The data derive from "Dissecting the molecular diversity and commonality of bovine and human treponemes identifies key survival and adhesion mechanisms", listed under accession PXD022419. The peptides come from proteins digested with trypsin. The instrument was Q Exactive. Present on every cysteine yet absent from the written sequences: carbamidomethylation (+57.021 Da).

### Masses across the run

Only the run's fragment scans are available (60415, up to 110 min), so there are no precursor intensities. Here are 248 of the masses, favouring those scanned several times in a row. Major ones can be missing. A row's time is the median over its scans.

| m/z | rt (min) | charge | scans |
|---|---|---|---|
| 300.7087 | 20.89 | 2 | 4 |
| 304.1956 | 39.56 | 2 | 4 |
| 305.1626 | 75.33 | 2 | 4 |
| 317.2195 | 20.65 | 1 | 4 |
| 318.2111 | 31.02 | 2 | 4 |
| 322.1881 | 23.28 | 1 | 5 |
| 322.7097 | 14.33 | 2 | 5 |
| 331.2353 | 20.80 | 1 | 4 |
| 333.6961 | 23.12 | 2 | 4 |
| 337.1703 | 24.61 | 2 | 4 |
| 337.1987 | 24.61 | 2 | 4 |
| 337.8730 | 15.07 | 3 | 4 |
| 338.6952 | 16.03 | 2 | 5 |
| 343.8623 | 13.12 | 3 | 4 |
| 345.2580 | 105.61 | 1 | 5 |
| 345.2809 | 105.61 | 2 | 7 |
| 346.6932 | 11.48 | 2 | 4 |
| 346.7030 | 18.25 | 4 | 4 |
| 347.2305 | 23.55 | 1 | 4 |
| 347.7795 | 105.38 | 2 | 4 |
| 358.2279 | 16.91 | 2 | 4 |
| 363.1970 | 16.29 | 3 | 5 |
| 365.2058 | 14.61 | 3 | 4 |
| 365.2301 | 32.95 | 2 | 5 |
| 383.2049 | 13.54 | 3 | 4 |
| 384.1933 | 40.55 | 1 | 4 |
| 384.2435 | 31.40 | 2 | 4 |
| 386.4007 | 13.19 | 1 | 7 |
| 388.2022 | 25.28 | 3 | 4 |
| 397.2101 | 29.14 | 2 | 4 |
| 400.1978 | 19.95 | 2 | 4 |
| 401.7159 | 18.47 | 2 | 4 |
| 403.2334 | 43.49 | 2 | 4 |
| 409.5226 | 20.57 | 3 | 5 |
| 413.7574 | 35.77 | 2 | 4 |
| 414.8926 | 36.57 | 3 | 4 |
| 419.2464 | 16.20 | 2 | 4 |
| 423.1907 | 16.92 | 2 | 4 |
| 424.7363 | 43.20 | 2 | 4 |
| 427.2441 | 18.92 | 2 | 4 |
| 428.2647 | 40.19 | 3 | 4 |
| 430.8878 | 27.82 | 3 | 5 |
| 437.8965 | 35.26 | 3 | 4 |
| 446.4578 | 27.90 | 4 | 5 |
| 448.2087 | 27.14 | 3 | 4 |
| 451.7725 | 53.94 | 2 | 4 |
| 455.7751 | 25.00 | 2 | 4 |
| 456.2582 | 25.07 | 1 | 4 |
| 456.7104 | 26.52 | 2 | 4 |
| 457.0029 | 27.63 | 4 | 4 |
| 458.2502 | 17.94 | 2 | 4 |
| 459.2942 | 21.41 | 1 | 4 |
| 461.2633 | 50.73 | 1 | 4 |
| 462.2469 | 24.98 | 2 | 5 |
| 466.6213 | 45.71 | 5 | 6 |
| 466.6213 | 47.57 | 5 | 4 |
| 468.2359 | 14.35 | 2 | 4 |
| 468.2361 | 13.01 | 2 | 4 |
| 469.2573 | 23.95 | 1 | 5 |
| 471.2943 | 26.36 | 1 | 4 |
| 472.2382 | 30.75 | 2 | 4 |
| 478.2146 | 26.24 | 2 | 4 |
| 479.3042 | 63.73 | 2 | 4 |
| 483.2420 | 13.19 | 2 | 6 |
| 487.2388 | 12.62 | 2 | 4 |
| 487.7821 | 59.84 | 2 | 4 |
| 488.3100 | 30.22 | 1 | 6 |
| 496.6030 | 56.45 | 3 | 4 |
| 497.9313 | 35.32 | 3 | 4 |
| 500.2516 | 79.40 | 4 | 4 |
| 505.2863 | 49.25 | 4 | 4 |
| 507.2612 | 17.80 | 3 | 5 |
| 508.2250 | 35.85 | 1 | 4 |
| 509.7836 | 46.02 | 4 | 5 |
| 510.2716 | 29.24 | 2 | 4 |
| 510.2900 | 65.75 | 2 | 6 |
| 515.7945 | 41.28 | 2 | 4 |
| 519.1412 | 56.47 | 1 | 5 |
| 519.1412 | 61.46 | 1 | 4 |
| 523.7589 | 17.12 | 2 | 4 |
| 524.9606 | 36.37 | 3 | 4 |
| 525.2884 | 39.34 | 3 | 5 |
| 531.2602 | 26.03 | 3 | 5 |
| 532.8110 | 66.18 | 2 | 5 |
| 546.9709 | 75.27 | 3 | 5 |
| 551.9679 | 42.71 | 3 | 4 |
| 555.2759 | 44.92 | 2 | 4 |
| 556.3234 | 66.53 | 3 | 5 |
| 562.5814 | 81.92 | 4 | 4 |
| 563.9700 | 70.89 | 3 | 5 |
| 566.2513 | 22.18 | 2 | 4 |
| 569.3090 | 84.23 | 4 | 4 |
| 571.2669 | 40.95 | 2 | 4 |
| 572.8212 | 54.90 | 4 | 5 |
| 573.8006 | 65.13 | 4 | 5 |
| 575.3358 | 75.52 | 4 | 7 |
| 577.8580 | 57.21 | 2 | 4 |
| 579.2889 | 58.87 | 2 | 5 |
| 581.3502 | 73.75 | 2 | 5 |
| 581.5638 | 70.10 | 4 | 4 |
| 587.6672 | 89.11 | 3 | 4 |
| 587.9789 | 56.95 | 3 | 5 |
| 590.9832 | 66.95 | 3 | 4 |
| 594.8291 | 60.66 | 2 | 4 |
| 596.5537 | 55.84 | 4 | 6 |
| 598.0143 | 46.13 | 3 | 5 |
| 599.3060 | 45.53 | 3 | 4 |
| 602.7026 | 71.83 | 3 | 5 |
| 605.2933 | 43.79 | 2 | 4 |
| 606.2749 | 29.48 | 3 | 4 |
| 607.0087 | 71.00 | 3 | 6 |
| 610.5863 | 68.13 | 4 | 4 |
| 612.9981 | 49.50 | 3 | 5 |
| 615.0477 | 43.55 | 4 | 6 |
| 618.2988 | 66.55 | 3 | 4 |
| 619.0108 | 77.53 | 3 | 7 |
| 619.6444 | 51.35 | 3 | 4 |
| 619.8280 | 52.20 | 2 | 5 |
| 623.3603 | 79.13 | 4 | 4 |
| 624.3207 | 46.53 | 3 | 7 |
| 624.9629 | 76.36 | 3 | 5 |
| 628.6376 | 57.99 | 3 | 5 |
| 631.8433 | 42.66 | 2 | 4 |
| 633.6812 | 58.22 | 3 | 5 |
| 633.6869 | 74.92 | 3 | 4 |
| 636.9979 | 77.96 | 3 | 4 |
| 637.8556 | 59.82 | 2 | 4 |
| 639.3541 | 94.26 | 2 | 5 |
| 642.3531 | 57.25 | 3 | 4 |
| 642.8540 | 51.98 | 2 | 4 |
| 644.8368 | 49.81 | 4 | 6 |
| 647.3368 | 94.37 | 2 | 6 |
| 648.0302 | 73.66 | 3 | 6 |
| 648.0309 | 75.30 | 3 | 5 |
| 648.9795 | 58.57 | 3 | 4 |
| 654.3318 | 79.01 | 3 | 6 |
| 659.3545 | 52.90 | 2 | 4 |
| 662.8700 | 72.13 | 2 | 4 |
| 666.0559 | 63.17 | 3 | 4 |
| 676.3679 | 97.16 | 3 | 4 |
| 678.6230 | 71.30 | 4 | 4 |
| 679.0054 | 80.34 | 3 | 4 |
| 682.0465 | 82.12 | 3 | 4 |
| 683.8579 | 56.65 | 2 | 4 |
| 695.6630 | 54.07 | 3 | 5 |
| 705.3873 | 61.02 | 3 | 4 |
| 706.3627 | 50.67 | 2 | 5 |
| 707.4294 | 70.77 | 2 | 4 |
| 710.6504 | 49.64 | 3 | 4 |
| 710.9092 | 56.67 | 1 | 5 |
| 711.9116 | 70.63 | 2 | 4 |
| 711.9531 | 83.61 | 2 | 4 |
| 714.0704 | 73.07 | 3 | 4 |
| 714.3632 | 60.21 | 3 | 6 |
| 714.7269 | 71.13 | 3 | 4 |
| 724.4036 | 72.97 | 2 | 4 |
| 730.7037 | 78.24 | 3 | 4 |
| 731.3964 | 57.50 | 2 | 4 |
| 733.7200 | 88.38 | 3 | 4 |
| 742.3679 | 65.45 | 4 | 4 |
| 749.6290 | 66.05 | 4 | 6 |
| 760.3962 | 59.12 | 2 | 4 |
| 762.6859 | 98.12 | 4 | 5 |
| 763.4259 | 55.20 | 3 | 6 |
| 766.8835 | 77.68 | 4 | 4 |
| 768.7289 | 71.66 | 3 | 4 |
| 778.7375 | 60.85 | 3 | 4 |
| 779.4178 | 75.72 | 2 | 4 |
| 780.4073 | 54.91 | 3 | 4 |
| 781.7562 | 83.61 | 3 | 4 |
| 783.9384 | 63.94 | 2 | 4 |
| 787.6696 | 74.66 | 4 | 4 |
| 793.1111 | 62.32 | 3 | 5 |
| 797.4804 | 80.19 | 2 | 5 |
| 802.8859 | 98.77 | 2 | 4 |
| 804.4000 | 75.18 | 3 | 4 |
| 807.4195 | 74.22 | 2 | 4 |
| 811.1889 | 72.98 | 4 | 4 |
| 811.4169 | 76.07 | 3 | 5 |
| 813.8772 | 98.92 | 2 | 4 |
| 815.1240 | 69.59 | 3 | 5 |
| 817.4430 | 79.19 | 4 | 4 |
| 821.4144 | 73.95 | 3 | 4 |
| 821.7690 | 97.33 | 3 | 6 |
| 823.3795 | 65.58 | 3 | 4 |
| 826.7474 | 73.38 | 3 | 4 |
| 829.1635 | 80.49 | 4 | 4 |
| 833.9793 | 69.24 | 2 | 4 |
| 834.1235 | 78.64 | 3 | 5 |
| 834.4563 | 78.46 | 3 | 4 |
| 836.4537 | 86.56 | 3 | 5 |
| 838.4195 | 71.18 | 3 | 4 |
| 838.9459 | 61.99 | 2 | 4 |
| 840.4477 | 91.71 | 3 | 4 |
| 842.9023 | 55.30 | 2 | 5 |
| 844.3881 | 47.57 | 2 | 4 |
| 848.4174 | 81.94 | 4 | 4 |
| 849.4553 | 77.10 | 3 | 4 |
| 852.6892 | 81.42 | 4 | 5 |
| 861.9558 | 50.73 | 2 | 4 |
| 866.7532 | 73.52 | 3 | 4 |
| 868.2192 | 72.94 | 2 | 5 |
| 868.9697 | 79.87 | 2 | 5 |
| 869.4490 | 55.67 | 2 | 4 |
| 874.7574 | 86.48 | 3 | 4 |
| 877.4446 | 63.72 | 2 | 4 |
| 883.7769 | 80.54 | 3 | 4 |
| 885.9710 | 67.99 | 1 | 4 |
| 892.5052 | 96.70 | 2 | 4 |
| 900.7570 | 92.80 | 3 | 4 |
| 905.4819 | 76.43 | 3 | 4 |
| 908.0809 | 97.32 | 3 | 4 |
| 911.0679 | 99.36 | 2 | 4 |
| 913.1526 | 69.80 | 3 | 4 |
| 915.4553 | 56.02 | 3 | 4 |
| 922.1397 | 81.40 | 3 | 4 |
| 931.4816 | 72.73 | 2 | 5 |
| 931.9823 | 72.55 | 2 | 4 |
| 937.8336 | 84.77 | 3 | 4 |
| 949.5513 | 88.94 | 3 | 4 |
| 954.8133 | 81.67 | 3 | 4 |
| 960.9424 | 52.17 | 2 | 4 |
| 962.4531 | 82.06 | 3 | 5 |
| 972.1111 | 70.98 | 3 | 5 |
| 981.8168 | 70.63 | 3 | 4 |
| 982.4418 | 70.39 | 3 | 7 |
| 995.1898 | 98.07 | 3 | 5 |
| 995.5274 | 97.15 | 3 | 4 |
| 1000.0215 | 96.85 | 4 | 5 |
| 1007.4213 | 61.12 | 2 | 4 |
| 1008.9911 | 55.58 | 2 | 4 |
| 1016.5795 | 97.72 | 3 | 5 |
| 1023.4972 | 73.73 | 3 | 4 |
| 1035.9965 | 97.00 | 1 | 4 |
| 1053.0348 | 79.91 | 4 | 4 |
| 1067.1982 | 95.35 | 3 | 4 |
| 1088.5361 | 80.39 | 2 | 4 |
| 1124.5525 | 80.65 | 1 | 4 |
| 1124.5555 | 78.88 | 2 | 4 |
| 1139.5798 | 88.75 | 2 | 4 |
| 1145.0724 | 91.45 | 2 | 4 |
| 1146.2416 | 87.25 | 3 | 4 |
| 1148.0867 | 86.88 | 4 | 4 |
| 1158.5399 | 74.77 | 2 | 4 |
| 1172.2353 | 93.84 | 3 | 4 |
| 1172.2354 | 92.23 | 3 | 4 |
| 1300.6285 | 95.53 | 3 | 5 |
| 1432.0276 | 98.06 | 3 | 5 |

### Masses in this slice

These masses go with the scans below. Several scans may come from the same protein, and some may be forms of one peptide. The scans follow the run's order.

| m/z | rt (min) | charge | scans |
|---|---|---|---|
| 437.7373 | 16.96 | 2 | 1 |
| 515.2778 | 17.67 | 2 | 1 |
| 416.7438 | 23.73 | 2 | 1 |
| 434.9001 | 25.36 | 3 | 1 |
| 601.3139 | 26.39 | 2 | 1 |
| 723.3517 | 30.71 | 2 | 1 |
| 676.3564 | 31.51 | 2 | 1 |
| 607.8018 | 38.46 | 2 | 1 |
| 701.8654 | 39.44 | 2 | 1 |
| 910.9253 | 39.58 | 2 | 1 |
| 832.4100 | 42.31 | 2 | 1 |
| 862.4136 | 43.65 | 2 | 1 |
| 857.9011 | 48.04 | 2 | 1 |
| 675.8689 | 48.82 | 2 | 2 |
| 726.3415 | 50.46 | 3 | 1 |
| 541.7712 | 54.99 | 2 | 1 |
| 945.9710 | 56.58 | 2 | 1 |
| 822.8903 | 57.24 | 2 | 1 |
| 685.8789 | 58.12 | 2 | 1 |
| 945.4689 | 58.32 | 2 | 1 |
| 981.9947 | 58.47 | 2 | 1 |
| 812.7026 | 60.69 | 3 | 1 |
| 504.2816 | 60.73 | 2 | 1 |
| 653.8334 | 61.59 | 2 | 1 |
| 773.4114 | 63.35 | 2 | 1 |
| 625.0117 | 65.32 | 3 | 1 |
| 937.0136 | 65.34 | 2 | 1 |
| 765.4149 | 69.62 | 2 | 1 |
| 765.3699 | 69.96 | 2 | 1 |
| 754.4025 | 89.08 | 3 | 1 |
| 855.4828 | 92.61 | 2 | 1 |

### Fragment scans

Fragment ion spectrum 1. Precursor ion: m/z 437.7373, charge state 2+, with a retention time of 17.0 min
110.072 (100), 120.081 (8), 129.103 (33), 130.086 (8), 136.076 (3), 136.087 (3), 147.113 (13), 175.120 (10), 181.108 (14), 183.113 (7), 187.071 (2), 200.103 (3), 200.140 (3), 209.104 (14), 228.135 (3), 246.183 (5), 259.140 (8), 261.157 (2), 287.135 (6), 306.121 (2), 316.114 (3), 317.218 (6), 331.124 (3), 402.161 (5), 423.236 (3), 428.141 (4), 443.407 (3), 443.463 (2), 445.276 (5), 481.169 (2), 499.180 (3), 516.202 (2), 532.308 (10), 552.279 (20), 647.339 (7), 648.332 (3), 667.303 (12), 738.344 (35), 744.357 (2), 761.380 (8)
Peptide call: INDSGAAVK, probability 99%
Marked peaks:
ion	m/z
y1-H2O	129.103
y1	147.113
y6	532.308
y1-NH3	130.086
y8	761.380
y7	647.339
y3	317.218
y5	445.276
y2	246.183
b2	228.135
a2	200.140
y8-NH3	744.357
Likely co-fragmented peptide: HADEFTR (2+), giving y1 175.120, b2 209.104, y3 423.236, y4 552.279, y5 667.303, y6 738.344

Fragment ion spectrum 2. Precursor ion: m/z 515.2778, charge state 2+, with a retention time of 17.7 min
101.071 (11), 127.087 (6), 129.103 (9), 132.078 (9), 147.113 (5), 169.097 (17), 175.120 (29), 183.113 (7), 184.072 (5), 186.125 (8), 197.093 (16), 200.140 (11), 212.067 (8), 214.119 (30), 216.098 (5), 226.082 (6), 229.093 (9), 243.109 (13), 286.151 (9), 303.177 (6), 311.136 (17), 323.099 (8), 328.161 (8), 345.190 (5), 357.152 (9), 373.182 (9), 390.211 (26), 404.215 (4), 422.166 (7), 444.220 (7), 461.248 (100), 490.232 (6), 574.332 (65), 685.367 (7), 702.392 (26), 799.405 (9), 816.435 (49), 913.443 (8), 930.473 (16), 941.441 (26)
Peptide call: VNNQIASQR, probability 99%
Marked peaks:
ion	m/z
y4	461.248
y5	574.332
y7	816.435
b2	214.119
y1	175.120
y6	702.392
y3	390.211
b3-NH3	311.136
b2-NH3	197.093
y8	930.473
internal-NQ	243.109
immonium Q	101.071
internal-NN	229.093
y3-NH3	373.182
internal-NNQ	357.152
y7-NH3	799.405
y2-NH3	286.151
b3	328.161
y8-NH3	913.443
a2	186.125
y6-NH3	685.367
y4-NH3	444.220
y2	303.177
internal-SQ	216.098

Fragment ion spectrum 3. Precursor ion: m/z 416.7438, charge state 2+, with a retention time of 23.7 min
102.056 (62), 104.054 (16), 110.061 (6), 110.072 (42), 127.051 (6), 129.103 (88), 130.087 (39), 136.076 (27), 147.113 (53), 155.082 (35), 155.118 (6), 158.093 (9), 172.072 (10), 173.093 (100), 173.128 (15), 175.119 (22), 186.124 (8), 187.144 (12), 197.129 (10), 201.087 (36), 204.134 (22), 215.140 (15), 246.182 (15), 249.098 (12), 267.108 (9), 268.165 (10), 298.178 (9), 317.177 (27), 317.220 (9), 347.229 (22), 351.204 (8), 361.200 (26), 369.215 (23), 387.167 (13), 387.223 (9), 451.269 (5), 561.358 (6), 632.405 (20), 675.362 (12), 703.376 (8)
Peptide call: AEATITVK, probability 99%
Marked peaks:
ion	m/z
a2	173.093
y1-H2O	129.103
immonium E	102.056
y1	147.113
y1-NH3	130.087
b2	201.087
y3	347.229
y6	632.405
y2	246.182
internal-ATIT	387.223
y5	561.358

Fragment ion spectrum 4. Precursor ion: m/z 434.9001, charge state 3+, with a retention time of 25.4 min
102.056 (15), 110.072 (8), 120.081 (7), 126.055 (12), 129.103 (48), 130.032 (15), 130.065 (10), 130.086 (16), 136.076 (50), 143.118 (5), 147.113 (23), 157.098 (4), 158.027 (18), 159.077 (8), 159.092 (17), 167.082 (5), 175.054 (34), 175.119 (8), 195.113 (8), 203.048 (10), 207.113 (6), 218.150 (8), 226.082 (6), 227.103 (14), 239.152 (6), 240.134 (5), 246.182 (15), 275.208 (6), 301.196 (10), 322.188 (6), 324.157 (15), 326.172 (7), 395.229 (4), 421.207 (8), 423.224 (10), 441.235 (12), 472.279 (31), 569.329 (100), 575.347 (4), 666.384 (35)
Peptide call: QNWAVETAQKK, probability 70%; something else, probability 30%
Marked peaks:
ion	m/z
y1-H2O	129.103
y1	147.113
immonium W	159.092
y1-NH3	130.086
immonium E	102.056
b2-NH3	226.082
y2	275.208
y5	575.347

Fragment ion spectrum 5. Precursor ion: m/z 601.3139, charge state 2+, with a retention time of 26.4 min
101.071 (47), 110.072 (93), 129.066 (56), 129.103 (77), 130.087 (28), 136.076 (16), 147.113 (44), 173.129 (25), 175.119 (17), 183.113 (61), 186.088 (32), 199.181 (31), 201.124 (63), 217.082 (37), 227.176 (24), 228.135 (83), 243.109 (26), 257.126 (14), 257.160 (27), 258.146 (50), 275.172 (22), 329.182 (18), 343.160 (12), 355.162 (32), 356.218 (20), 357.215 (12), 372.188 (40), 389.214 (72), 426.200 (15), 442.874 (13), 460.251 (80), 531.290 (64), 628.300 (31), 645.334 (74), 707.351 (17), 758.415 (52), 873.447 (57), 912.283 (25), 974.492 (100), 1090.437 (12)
Peptide call: GAVTDLNAANQK, probability 99%
Marked peaks:
ion	m/z
y9	974.492
b3	228.135
y4	460.251
y1-H2O	129.103
y6	645.334
y3	389.214
y5	531.290
internal-VT	201.124
internal-VT-H2O	183.113
y8	873.447
b2	129.066
y7	758.415
y2-NH3	258.146
a2	101.071
y1	147.113
y3-NH3	372.188
internal-TD	217.082
internal-NA	186.088
y1-NH3	130.087
y2-H2O	257.160
internal-NQ	243.109
internal-VT-CO	173.129
y2	275.172
b4	329.182
b5-H2O	426.200
internal-NAA	257.126
internal-DLN	343.160

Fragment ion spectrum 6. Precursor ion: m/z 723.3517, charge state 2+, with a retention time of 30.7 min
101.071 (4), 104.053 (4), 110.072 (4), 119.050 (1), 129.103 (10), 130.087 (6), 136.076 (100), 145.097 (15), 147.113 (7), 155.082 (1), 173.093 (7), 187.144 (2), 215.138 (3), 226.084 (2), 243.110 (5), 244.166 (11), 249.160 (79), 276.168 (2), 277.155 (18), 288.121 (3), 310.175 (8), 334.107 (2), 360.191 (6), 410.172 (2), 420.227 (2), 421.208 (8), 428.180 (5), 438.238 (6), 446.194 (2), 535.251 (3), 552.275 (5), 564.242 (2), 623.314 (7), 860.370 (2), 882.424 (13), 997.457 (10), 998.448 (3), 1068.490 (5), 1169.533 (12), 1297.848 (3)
Peptide call: YITADGTTANQYK, probability 99%
Marked peaks:
ion	m/z
immonium Y	136.076
a2	249.160
b2	277.155
internal-TA-CO	145.097
y8	882.424
y11	1169.533
y9	997.457
y1-H2O	129.103
y3-NH3	421.208
y2	310.175
y1	147.113
y5	623.314
internal-TA	173.093
y1-NH3	130.087
b3-H2O	360.191
y3	438.238
y4	552.275
internal-NQ	243.110
y10	1068.490
immonium Q	101.071
y4-NH3	535.251
internal-IT	215.138
internal-TAD	288.121
y3-H2O	420.227
internal-IT-CO	187.144
internal-TA-H2O	155.082

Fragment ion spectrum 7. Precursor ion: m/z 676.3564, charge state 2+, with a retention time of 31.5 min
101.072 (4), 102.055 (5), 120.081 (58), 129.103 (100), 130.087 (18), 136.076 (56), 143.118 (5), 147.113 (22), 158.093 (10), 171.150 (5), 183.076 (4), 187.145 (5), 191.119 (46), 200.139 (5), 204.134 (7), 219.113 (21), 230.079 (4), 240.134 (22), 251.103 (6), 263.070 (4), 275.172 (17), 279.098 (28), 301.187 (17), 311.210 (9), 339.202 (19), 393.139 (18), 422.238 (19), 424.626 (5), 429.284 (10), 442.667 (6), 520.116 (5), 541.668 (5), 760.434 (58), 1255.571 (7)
Peptide call: YDNAKPAAVFGAK, probability 99%
Marked peaks:
ion	m/z
y1-H2O	129.103
immonium F	120.081
y8	760.434
immonium Y	136.076
b2	279.098
internal-PAA	240.134
y1	147.113
y4	422.238
internal-PAAV	339.202
b3	393.139
y1-NH3	130.087
y3	275.172
a2	251.103
y2-H2O	200.139
internal-DN	230.079

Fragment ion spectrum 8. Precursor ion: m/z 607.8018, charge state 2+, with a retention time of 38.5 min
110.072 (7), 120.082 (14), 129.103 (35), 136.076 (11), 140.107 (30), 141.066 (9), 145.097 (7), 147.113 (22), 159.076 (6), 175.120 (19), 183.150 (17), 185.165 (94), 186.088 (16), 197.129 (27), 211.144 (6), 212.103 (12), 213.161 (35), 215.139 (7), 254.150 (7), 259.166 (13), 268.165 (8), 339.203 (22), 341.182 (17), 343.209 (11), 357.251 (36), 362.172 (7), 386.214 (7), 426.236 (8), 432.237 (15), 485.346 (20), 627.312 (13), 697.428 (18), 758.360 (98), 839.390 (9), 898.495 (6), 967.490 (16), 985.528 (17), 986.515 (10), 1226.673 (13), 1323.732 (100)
Peptide call: GTANIPNDAWR, probability 90%
Marked peaks:
ion	m/z
y6	758.360
y1	175.120
y8-H2O	967.490
y3	432.237
b3-H2O	212.103
b2-H2O	141.066
b2	159.076

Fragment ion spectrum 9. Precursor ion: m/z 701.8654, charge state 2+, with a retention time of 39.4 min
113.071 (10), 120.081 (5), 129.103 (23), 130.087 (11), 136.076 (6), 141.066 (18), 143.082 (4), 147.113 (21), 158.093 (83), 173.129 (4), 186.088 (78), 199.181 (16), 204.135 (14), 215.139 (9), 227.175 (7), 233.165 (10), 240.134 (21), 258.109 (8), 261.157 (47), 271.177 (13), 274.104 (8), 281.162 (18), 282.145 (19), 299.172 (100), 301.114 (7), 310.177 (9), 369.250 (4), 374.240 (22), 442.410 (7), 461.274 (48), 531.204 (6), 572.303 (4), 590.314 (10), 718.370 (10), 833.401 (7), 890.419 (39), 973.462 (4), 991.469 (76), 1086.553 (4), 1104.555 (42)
Peptide call: NALLTGDQESLGGK, probability 99%
Marked peaks:
ion	m/z
b3	299.172
a2	158.093
b2	186.088
y10	991.469
y5	461.274
y3	261.157
y11	1104.555
y9	890.419
y1-H2O	129.103
y4	374.240
y1	147.113
b3-NH3	282.145
b3-H2O	281.162
internal-LL-CO	199.181
y2	204.135
a3	271.177
y1-NH3	130.087
y6	590.314
y7	718.370
internal-LT	215.139
internal-QE	258.109
internal-TGD	274.104
internal-GDQ	301.114
internal-LL	227.175
y8	833.401
y11-H2O	1086.553
y10-H2O	973.462
y6-H2O	572.303

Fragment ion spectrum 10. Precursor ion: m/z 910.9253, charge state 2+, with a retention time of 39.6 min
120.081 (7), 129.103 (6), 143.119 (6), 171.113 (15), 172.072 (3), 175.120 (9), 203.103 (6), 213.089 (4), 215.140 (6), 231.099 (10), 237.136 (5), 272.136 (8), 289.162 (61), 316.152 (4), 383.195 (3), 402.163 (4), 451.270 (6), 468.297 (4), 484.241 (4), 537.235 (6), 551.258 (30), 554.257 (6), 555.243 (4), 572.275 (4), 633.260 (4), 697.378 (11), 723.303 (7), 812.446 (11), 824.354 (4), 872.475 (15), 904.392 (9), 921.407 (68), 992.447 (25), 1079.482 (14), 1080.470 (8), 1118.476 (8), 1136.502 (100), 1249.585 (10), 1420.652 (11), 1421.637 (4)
Peptide call: VATEGNIGSAPTGDFDNR, probability 99%
Marked peaks:
ion	m/z
y11	1136.502
y8	921.407
y2	289.162
y4	551.258
y9	992.447
b2	171.113
y10	1079.482
y14	1420.652
internal-TE	231.099
y12	1249.585
y1	175.120
y8-NH3	904.392
y2-NH3	272.136
y11-H2O	1118.476
immonium F	120.081
y6	723.303
b6-H2O	554.257
internal-TE-CO	203.103
a2	143.119
b6	572.275
b6-NH3	555.243
internal-TE-H2O	213.089
internal-TEGN	402.163
y7	824.354
internal-GN	172.072
b4-H2O	383.195

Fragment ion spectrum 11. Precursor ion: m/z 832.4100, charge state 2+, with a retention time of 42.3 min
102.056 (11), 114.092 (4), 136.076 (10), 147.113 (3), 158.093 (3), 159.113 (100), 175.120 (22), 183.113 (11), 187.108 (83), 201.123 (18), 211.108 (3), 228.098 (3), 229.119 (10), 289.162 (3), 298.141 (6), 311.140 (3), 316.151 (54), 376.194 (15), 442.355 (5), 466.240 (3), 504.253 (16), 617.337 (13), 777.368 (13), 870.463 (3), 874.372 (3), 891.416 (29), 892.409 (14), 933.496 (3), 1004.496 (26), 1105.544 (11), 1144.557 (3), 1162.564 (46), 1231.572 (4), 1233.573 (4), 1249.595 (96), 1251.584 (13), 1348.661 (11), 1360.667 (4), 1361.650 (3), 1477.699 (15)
Peptide call: SVEVSGTLNCLQSNR, probability 99%
Marked peaks:
ion	m/z
a2	159.113
y11	1249.595
b2	187.108
b3	316.151
y10	1162.564
y7	891.416
y8	1004.496
y1	175.120
internal-VE-CO	201.123
y4	504.253
y3	376.194
y13	1477.699
y6	777.368
y5	617.337
y12	1348.661
immonium E	102.056
y9	1105.544
internal-VE	229.119
b3-H2O	298.141
y2	289.162
internal-VE-H2O	211.108
y10-H2O	1144.557
y1-NH3	158.093

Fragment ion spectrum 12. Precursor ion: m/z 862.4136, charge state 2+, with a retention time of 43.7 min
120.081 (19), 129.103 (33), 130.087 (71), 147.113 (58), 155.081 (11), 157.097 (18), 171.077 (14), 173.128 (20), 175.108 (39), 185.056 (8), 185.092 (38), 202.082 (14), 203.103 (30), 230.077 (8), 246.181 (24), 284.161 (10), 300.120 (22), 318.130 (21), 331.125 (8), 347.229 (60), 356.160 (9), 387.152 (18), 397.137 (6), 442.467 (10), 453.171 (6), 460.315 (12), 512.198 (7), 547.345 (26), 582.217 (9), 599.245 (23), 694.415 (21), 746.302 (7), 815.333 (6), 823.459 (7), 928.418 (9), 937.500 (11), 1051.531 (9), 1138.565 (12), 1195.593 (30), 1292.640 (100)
Peptide call: TTDNPGSNNEFSITVK, probability 99%
Marked peaks:
ion	m/z
y12	1292.640
y1-NH3	130.087
y3	347.229
y1	147.113
a2	175.108
b2-H2O	185.092
y1-H2O	129.103
y11	1195.593
b2	203.103
y5	547.345
y2	246.181
internal-PGSNNE	599.245
b3-H2O	300.120
b3	318.130
y6	694.415
immonium F	120.081
internal-SN	202.082
y10	1138.565
y4	460.315
y8	937.500
internal-PG	155.081
internal-NPGS	356.160
internal-DN	230.077
internal-TDN	331.125
y7	823.459
b5-NH3	512.198

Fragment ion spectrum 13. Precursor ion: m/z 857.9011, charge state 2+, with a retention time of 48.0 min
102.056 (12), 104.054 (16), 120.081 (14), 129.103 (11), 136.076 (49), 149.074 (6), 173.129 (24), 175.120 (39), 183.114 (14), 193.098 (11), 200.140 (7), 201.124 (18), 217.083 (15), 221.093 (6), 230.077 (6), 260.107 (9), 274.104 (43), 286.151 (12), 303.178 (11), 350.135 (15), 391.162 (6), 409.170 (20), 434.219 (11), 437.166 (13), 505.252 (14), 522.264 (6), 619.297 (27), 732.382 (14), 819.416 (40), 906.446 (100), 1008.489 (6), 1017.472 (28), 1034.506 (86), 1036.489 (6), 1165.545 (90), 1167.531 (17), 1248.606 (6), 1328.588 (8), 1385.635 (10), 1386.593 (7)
Peptide call: ISEGYMQSSLNAMQR, probability 99%
Marked peaks:
ion	m/z
y8	906.446
y10	1165.545
y9	1034.506
immonium Y	136.076
internal-SEG	274.104
y7	819.416
y1	175.120
y9-NH3	1017.472
y5	619.297
a2	173.129
b2	201.124
immonium M	104.054
internal-SE	217.083
internal-EGY	350.135
y4	505.252
y6	732.382
b2-H2O	183.114
internal-SEGY	437.166
immonium E	102.056
y2-NH3	286.151
y2	303.178
y3	434.219
internal-GY-CO	193.098
y12	1385.635
internal-MQ	260.107
internal-GY	221.093

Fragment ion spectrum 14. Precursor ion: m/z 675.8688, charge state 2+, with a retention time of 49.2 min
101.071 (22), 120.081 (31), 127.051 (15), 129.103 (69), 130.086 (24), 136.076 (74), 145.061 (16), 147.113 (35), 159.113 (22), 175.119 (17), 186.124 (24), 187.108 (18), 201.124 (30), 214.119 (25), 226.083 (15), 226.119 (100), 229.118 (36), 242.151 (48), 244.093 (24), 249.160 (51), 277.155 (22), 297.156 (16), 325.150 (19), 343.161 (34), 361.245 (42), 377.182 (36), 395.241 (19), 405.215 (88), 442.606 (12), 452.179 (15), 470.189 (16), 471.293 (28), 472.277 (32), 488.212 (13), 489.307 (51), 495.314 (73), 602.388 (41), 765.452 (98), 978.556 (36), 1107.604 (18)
Peptide call: GSVENVYIQITK, probability 99%
Marked peaks:
ion	m/z
b3-H2O	226.119
y6	765.452
internal-YIQ	405.215
immonium Y	136.076
y1-H2O	129.103
internal-YI-CO	249.160
y4	489.307
internal-IQ	242.151
y3	361.245
y5	602.388
internal-NVY	377.182
internal-VE	229.118
y8	978.556
y1	147.113
internal-VEN	343.161
y4-NH3	472.277
internal-VE-CO	201.124
y4-H2O	471.293
internal-NV	214.119
y1-NH3	130.086
internal-NV-CO	186.124
internal-EN	244.093
internal-SV-CO	159.113
internal-YI	277.155
immonium Q	101.071
internal-VEN-H2O	325.150
internal-SV	187.108
y9	1107.604
b5-NH3	470.189
b2	145.061
b2-H2O	127.051
internal-EN-H2O	226.083

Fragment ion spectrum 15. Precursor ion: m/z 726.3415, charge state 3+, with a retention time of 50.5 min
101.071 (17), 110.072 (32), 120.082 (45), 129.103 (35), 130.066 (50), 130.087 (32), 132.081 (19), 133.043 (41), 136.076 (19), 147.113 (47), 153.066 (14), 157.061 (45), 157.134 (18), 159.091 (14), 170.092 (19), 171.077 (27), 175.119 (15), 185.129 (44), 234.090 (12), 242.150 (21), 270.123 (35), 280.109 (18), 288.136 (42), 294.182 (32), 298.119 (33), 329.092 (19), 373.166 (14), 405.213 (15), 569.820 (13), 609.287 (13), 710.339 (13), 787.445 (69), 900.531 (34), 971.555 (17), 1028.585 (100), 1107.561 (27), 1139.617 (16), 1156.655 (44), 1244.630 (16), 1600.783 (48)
Peptide call: EWCTPGTTHGVQLTADEFK, probability 90%
Marked peaks:
ion	m/z
y15	1600.783
y1	147.113
immonium F	120.082
a2	288.136
immonium C(cam)	133.043
y1-H2O	129.103
b2-H2O	298.119
immonium H	110.072
y2	294.182
y1-NH3	130.087
y10	1107.561
immonium Q	101.071
y11	1244.630
y3-H2O	405.213
immonium W	159.091
y5	609.287
y6	710.339

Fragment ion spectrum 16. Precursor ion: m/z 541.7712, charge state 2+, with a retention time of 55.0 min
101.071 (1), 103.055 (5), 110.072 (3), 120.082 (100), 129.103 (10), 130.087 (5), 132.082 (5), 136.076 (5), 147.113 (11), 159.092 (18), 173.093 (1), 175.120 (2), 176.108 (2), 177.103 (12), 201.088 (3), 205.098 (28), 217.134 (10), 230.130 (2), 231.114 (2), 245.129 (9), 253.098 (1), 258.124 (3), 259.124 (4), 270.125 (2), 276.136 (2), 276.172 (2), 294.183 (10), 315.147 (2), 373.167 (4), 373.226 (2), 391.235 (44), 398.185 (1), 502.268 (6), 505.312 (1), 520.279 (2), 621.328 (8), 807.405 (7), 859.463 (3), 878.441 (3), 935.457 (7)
Peptide call: FGAWTEPFK, probability 99%
Marked peaks:
ion	m/z
immonium F	120.082
y3	391.235
b2	205.098
immonium W	159.092
a2	177.103
y1	147.113
y2	294.183
internal-PF-CO	217.134
y1-H2O	129.103
internal-PF	245.129
y5	621.328
y6	807.405
y8	935.457
y4-H2O	502.268
y1-NH3	130.087
b3-H2O	258.124
y7	878.441
b3	276.136
y3-H2O	373.226
y4	520.279
y2-H2O	276.172
internal-GAW	315.147

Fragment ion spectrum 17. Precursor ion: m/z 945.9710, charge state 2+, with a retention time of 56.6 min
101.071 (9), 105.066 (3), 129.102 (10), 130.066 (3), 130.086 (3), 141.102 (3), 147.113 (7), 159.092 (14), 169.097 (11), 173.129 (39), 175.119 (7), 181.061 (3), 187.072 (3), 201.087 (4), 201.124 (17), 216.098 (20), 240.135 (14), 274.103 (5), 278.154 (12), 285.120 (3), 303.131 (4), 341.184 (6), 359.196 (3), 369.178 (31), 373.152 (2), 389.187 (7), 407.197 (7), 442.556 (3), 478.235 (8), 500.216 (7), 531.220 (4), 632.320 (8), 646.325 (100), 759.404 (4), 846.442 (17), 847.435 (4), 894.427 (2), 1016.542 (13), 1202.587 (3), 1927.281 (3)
Peptide call: TVSQSGEWAVSIPAAEMK, probability 99%
Marked peaks:
ion	m/z
y6	646.325
a2	173.129
internal-PAAE	369.178
internal-SQ	216.098
y8	846.442
b2	201.124
internal-PAA	240.135
immonium W	159.092
y10	1016.542
y2	278.154
internal-PA	169.097
y1-H2O	129.102
immonium Q	101.071
y4	478.235
y1	147.113
y3-H2O	389.187
internal-PAAEM	500.216
y3	407.197
internal-SGE	274.103
y7	759.404
internal-SQS	303.131
internal-AE	201.087
internal-SQS-H2O	285.120
internal-GE	187.072
y1-NH3	130.086
internal-PA-CO	141.102
internal-GEW	373.152

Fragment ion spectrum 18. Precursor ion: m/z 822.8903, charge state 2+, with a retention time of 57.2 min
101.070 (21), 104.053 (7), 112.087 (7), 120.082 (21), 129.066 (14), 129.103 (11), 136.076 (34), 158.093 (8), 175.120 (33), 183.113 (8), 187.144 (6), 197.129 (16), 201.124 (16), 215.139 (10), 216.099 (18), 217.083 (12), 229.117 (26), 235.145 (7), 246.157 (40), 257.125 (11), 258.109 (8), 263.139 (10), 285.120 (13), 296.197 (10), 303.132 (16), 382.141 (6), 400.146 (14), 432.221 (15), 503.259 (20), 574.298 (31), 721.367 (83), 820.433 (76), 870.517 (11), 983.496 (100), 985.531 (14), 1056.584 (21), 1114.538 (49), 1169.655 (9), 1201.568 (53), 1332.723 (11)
Peptide call: IDTNSMYVFAAGEAR, probability 99%
Marked peaks:
ion	m/z
y9	983.496
y7	721.367
y8	820.433
y11	1201.568
y10	1114.538
y2	246.157
immonium Y	136.076
y1	175.120
y6	574.298
b2	229.117
immonium F	120.082
internal-AG-CO	101.070
y5	503.259
internal-TN	216.099
a2	201.124
internal-TNS	303.132
y4	432.221
internal-AG	129.066
internal-TNS-H2O	285.120
internal-DT	217.083
internal-YV	263.139
y1-NH3	158.093
internal-AGE	258.109
internal-YV-CO	235.145
immonium M	104.053
immonium R-NH3	112.087
internal-SMY	382.141

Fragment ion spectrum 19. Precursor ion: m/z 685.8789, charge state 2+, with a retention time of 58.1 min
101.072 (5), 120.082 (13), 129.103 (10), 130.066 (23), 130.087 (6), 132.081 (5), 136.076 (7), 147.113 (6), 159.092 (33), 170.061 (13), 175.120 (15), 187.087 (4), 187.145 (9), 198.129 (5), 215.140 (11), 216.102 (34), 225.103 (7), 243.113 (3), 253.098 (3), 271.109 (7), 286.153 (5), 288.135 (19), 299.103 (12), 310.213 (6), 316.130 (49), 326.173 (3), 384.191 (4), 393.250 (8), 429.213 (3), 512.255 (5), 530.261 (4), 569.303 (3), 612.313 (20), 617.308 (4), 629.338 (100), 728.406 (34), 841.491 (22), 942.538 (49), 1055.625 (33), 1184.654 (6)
Peptide call: WEITLVPTQQR, probability 99%
Marked peaks:
ion	m/z
y5	629.338
y8	942.538
b2	316.130
y6	728.406
immonium W	159.092
y9	1055.625
y7	841.491
y5-NH3	612.313
a2	288.135
y1	175.120
internal-IT	215.140
internal-IT-CO	187.145
internal-LVP	310.213
y10	1184.654
immonium Q	101.072
b4-H2O	512.255
y2-NH3	286.153
b4	530.261
b3	429.213

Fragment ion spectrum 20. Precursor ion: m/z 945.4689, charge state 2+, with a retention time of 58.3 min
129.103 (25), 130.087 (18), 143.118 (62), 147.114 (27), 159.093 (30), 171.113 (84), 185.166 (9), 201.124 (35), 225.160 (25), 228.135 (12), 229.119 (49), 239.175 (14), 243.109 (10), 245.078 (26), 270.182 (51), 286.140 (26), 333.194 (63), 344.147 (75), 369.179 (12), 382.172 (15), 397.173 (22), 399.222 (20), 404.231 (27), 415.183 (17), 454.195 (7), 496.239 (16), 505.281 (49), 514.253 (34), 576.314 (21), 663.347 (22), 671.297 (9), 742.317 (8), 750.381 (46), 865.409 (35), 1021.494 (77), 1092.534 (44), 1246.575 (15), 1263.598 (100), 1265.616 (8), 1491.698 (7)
Peptide call: GLVEDIGNAGVDSSATAWK, probability 99%
Marked peaks:
ion	m/z
y13	1263.598
b2	171.113
y10	1021.494
internal-VED	344.147
y2	333.194
a2	143.118
b3	270.182
internal-VE	229.119
y4	505.281
y7	750.381
y11	1092.534
y8	865.409
internal-VE-CO	201.124
b5	514.253
immonium W	159.093
y3	404.231
y1	147.114
internal-DIG	286.140
internal-ED	245.078
y1-H2O	129.103
y6	663.347
y5	576.314
b4	399.222
y1-NH3	130.087
internal-EDIG	415.183
b5-H2O	496.239
y13-NH3	1246.575
internal-AGV	228.135
internal-GNA	243.109
y15	1491.698

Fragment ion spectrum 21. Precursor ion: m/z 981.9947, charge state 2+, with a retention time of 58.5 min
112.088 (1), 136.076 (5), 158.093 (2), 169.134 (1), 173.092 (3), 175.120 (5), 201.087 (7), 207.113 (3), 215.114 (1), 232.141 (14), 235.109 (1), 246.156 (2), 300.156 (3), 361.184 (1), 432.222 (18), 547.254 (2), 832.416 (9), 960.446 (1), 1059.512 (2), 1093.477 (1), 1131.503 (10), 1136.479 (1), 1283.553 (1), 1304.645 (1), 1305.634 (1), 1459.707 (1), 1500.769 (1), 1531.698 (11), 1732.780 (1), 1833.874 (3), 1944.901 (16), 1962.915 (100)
Peptide call: AYLDPVTNGLNIETTDAR, probability 90%
Marked peaks:
ion	m/z
immonium Y	136.076
y1	175.120
a2	207.113
y2	246.156
y1-NH3	158.093
b2	235.109
y14	1500.769
y3	361.184
immonium R-NH3	112.088
y12	1304.645

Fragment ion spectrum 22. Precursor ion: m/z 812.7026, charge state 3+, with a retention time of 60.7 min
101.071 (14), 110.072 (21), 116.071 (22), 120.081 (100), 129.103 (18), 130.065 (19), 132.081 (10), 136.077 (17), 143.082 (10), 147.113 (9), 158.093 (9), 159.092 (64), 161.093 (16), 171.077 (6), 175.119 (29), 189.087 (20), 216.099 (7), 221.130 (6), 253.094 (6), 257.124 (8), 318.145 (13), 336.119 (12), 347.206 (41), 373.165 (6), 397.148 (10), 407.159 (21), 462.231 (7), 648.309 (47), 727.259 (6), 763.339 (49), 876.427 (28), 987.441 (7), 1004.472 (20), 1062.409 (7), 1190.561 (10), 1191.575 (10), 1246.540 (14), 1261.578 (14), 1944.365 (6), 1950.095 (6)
Peptide call: STFSQDSGHDIAWQLDWDTAR, probability 99%
Marked peaks:
ion	m/z
immonium F	120.081
immonium W	159.092
y6	763.339
y5	648.309
y3	347.206
y1	175.119
y7	876.427
immonium H	110.072
b2	189.087
y8	1004.472
a2	161.093
b12	1246.540
immonium Q	101.071
y10	1261.578
b3-H2O	318.145
y9 iso1	1191.575
internal-DSGH	397.148
y9	1190.561
y1-NH3	158.093
b10	1062.409
internal-SQ	216.099
y8-NH3	987.441
y4	462.231
internal-HD	253.094
b2-H2O	171.077
y6-H2O²⁺	373.165

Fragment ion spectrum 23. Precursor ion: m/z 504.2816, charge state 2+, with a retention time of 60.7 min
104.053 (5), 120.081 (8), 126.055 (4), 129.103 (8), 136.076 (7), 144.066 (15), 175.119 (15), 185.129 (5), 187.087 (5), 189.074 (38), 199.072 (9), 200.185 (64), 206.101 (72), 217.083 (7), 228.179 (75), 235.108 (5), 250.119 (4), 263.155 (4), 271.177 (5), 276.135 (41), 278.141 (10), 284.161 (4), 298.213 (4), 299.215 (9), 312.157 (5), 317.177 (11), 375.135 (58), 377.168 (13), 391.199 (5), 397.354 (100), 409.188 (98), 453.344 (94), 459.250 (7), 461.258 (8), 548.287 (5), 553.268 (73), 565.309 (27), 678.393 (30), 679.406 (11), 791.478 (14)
Peptide call: DTLLNYLR, probability 90%
Marked peaks:
ion	m/z
y5	678.393
y4	565.309
y1	175.119
y6	791.478
b2-H2O	199.072
b2	217.083
immonium Y	136.076
y2-NH3	271.177
b3-H2O	312.157
y4-NH3	548.287

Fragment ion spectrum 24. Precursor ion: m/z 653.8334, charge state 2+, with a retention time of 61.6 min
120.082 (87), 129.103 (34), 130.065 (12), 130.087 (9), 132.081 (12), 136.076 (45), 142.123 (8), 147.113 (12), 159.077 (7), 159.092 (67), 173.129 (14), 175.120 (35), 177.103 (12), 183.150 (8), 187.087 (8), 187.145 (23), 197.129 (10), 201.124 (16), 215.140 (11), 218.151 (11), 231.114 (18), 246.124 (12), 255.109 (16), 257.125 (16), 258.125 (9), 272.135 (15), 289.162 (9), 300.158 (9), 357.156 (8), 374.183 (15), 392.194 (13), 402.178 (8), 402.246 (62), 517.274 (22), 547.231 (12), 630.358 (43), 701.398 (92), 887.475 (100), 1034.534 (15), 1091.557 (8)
Peptide call: AGSGFWALDINR, probability 99%
Marked peaks:
ion	m/z
y7	887.475
y6	701.398
immonium F	120.082
immonium W	159.092
y3	402.246
y5	630.358
y1	175.120
y4	517.274
b4-H2O	255.109
y2-NH3	272.135
y8	1034.534
internal-ALD	300.158
internal-WA	258.125
y2	289.162
y9	1091.557
b5-H2O	402.178

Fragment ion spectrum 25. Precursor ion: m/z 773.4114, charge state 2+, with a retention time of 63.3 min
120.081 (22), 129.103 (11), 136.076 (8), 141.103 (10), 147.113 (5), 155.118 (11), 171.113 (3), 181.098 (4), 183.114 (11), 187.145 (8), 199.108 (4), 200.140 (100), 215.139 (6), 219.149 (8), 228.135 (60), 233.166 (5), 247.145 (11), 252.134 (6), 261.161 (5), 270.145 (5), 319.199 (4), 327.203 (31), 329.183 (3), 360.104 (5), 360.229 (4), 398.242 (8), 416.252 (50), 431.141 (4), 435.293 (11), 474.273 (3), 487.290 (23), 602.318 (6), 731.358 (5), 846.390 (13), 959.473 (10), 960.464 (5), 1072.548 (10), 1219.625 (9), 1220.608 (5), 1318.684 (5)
Peptide call: NIVFLLDEDAPTAK, probability 99%
Marked peaks:
ion	m/z
a2	200.140
b2	228.135
y4	416.252
b3	327.203
y5	487.290
immonium F	120.081
y8	846.390
internal-VF	247.145
y1-H2O	129.103
y10	1072.548
y9	959.473
y11	1219.625
y4-H2O	398.242
internal-VF-CO	219.149
internal-APT-H2O	252.134
y6	602.318
internal-FL-CO	233.166
y7	731.358
internal-DED	360.104
internal-FL	261.161
y1	147.113
internal-APT	270.145
y12	1318.684
internal-PT-H2O	181.098
internal-IVF	360.229
y3	319.199
internal-DEDA	431.141
internal-PT	199.108
b4	474.273
internal-PT-CO	171.113

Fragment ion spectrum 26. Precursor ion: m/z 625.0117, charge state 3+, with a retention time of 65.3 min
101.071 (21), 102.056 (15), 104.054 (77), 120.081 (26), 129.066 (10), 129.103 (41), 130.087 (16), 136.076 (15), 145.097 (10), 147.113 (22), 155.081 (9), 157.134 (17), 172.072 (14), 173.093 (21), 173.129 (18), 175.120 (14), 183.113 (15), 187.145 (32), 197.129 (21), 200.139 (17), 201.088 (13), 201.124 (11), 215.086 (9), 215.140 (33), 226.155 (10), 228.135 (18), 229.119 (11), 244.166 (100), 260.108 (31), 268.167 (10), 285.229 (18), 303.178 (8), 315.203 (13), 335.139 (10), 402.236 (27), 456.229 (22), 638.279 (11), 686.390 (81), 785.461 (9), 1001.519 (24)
Peptide call: AGMLTITAIDTVGNISAPK, probability 99%
Marked peaks:
ion	m/z
y2	244.166
y7	686.390
immonium M	104.054
y1-H2O	129.103
internal-LT	215.140
internal-LT-CO	187.145
b3	260.108
y4	402.236
y1	147.113
b5-H2O	456.229
internal-TA	173.093
internal-LT-H2O	197.129
a2	101.071
internal-TV-CO	173.129
internal-NI	228.135
internal-NI-CO	200.139
y1-NH3	130.087
internal-TV-H2O	183.113
internal-GN	172.072
y3	315.203
internal-ID	229.119
internal-TV	201.124
internal-TA-CO	145.097
b2	129.066
y2-H2O	226.155
y8	785.461
internal-TA-H2O	155.081

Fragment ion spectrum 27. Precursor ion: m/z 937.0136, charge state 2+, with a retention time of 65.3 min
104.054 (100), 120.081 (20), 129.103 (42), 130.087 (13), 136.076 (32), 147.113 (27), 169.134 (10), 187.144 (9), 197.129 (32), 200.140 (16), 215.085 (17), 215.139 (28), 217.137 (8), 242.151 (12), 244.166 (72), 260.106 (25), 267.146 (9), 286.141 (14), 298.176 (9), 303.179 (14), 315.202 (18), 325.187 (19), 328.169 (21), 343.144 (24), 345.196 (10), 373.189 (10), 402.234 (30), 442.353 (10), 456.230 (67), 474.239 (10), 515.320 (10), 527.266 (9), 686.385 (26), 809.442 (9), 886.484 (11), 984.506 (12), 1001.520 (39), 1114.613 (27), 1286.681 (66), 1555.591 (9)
Same neutral mass as scan 26, in a different charge state and at about the same time. The peaks in common include scan 26's b3, y1, y2, y3, y4 and y7.
Peptide call: AGMLTITAIDTVGNISAPK, probability 99%
Marked peaks:
ion	m/z
immonium M	104.054
y2	244.166
b5-H2O	456.230
y13	1286.681
y1-H2O	129.103
y10	1001.520
internal-LT-H2O	197.129
y4	402.234
internal-LT	215.139
y11	1114.613
y1	147.113
y7	686.385
b3	260.106
y3	315.202
y1-NH3	130.087
y10-NH3	984.506
y9	886.484
b4	373.189
y5	515.320
a4	345.196
b5	474.239
internal-LT-CO	187.144
y3-NH3	298.176

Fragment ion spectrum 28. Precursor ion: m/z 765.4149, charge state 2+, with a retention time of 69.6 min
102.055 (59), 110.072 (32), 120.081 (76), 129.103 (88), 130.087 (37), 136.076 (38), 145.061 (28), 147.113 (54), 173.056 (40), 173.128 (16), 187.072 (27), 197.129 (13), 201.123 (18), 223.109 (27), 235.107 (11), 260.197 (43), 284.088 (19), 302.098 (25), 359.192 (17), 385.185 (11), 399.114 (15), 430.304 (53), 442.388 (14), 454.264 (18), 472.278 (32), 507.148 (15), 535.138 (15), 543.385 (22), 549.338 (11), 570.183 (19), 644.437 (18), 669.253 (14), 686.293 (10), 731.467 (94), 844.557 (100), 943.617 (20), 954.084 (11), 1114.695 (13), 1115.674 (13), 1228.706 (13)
Peptide call: DGENGNVLSTLGLIK, probability 99%
Marked peaks:
ion	m/z
y8	844.557
y7	731.467
y1-H2O	129.103
immonium E	102.055
y1	147.113
y4	430.304
y2	260.197
b2	173.056
y1-NH3	130.087
a2	145.061
internal-GE	187.072
b3	302.098
y5	543.385
y9	943.617
b6-NH3	570.183
b3-H2O	284.088
internal-LS	201.123
y6	644.437
internal-STLG	359.192
internal-LS-CO	173.128
b4-NH3	399.114
b7-NH3	669.253
y11	1114.695
internal-NGNV	385.185
y11-NH3²⁺	549.338

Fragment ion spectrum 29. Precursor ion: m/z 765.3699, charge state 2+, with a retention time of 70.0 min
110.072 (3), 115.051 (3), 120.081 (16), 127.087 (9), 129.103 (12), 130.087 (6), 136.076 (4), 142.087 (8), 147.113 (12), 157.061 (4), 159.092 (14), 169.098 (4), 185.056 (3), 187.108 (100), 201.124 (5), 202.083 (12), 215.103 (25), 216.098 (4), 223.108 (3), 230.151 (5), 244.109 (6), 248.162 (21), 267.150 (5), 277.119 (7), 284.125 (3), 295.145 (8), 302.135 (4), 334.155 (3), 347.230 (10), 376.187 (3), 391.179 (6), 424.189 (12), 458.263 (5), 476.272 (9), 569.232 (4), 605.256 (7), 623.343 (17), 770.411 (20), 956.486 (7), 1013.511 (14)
Peptide call: DVSNTGWFFEVTK, probability 99%
Marked peaks:
ion	m/z
a2	187.108
b2	215.103
y2	248.162
y6	770.411
y5	623.343
immonium F	120.081
immonium W	159.092
y8	1013.511
y1	147.113
internal-FFE	424.189
internal-SN	202.083
y1-H2O	129.103
y3	347.230
y4	476.272
internal-FF	295.145
internal-FE	277.119
y7	956.486
internal-GW	244.109
y1-NH3	130.087
internal-GWF	391.179
internal-FF-CO	267.150
y2-H2O	230.151
internal-VT	201.124
y4-H2O	458.263
b3	302.135
internal-NT	216.098
internal-FEV	376.187
b3-H2O	284.125
internal-WF	334.155

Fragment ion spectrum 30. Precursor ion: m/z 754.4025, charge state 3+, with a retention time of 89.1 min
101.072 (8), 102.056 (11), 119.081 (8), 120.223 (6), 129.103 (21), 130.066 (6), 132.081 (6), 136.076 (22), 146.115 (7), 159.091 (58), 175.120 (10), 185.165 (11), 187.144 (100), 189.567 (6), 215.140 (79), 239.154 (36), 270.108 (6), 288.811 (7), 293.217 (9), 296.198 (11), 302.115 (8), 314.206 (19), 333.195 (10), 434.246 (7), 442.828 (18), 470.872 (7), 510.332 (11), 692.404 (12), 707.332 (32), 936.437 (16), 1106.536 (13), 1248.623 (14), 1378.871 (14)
Peptide call: TLVLTLWDAAAGLTQGTDTWK, probability 90%
Marked peaks:
ion	m/z
a2	187.144
b2	215.140
immonium W	159.091
y6	707.332
y1-H2O	129.103
b3	314.206
y8	936.437
y12	1248.623
y10	1106.536
b5-H2O	510.332
b3-H2O	296.198
y2	333.195
immonium Q	101.072
internal-WD	302.115
y3	434.246

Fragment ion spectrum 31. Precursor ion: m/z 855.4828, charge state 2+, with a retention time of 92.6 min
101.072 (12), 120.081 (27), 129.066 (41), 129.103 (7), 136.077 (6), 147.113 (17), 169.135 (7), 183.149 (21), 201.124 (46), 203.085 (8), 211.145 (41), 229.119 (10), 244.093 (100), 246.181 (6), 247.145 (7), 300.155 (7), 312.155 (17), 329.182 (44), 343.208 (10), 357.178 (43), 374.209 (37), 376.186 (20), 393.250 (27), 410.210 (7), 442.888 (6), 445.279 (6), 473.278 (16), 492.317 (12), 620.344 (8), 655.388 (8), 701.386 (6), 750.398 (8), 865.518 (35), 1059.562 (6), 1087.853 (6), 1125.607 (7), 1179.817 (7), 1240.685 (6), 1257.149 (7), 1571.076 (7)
Peptide call: GADILFDLPLYVFVK, probability 99%
Marked peaks:
ion	m/z
b3	244.093
internal-DI-CO	201.124
a4	329.182
b4	357.178
b2	129.066
internal-LP	211.145
internal-PLY	374.209
y7	865.518
y3	393.250
immonium F	120.081
internal-LP-CO	183.149
internal-LFD	376.186
y1	147.113
internal-PLYV	473.278
a2	101.072
y4	492.317
internal-DI	229.119
y5	655.388
internal-PLYVF	620.344
y1-H2O	129.103
internal-ADI	300.155
internal-YVF	410.210
internal-VF	247.145
immonium Y	136.077
y10	1240.685
y2	246.181

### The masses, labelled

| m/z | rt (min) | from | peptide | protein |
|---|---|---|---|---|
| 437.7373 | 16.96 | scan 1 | INDSGAAVK | Flagellar hook-associated protein 3 (A0AAE6IU78) |
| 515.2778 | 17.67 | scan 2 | VNNQIASQR | Flagellar hook-associated protein 3 (A0AAE6IU78) |
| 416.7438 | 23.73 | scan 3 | AEATITVK | Ig-like domain-containing protein (A0AAE6IS66) |
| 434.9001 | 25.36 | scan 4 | QNWAVETAQKK (uncertain) | Ig-like domain-containing protein (A0AAE6IS66), if the peptide is right |
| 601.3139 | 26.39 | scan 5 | GAVTDLNAANQK | Ig-like domain-containing protein (A0AAE6IS66) |
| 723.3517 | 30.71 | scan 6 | YITADGTTANQYK | Ig-like domain-containing protein (A0AAE6IS66) |
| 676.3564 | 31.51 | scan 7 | YDNAKPAAVFGAK | Ig-like domain-containing protein (A0AAE6IS66) |
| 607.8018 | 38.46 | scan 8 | GTANIPNDAWR | Ig-like domain-containing protein (A0AAE6IS66) |
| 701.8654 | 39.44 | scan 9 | NALLTGDQESLGGK | Flagellar hook-associated protein 3 (A0AAE6IU78) |
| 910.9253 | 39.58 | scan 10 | VATEGNIGSAPTGDFDNR | Ig-like domain-containing protein (A0AAE6IS66) |
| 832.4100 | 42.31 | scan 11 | SVEVSGTLNCLQSNR | Ig-like domain-containing protein (A0AAE6IS66) |
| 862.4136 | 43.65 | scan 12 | TTDNPGSNNEFSITVK | Ig-like domain-containing protein (A0AAE6IS66) |
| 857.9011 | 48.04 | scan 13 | ISEGYMQSSLNAMQR | Flagellar hook-associated protein 3 (A0AAE6IU78) |
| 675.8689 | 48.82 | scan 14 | GSVENVYIQITK | Ig-like domain-containing protein (A0AAE6IS66) |
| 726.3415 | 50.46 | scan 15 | EWCTPGTTHGVQLTADEFK | Ig-like domain-containing protein (A0AAE6IS66) |
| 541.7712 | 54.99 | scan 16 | FGAWTEPFK | Ig-like domain-containing protein (A0AAE6IS66) |
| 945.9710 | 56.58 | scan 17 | TVSQSGEWAVSIPAAEMK | Ig-like domain-containing protein (A0AAE6IS66) |
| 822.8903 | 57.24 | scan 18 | IDTNSMYVFAAGEAR | Ig-like domain-containing protein (A0AAE6IS66) |
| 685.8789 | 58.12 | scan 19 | WEITLVPTQQR | Ig-like domain-containing protein (A0AAE6IS66) |
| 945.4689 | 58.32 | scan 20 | GLVEDIGNAGVDSSATAWK | Ig-like domain-containing protein (A0AAE6IS66) |
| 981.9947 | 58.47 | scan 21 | AYLDPVTNGLNIETTDAR | Flagellar hook-associated protein 3 (A0AAE6IU78) |
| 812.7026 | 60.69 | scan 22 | STFSQDSGHDIAWQLDWDTAR | Ig-like domain-containing protein (A0AAE6IS66) |
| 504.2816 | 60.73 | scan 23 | DTLLNYLR | Flagellar hook-associated protein 3 (A0AAE6IU78) |
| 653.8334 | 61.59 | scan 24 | AGSGFWALDINR | Ig-like domain-containing protein (A0AAE6IS66) |
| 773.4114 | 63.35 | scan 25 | NIVFLLDEDAPTAK | Ig-like domain-containing protein (A0AAE6IS66) |
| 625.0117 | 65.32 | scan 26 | AGMLTITAIDTVGNISAPK | Ig-like domain-containing protein (A0AAE6IS66) |
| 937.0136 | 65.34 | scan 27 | AGMLTITAIDTVGNISAPK | Ig-like domain-containing protein (A0AAE6IS66) |
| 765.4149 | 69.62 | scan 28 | DGENGNVLSTLGLIK | Flagellar hook-associated protein 3 (A0AAE6IU78) |
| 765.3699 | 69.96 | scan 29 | DVSNTGWFFEVTK | Ig-like domain-containing protein (A0AAE6IS66) |
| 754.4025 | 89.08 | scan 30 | TLVLTLWDAAAGLTQGTDTWK | Ig-like domain-containing protein (A0AAE6IS66) |
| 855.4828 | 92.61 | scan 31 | GADILFDLPLYVFVK | Ig-like domain-containing protein (A0AAE6IS66) |

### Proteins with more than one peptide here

- Scans 1, 2, 9, 13, 21, 23 and 28: 7 peptides of Flagellar hook-associated protein 3 (FUT82_09785, A0AAE6IU78, Treponema phagedenis). These scans cover residues 27-35, 76-90, 240-266, 272-286, 315-328 and 407-414 of its 414 residues.
- Scans 3, 5, 6, 7, 8, 10, 11, 12, 14, 15, 16, 17, 18, 19, 20, 22, 24, 25, 26, 27, 29, 30 and 31: 22 peptides of Ig-like domain-containing protein (FUT82_04270, A0AAE6IS66, Treponema phagedenis). These scans cover residues 1653-1663, 1744-1755, 1775-1825, 1843-1861, 1907-1919, 1927-1941, 1995-2006, 2026-2056, 2084-2092, 2107-2124, 2151-2165, 2204-2219, 2241-2253, 2276-2290, 2536-2564, 2724-2757 and 3278-3288 of its 3352 residues. Scan 4 may belong here too.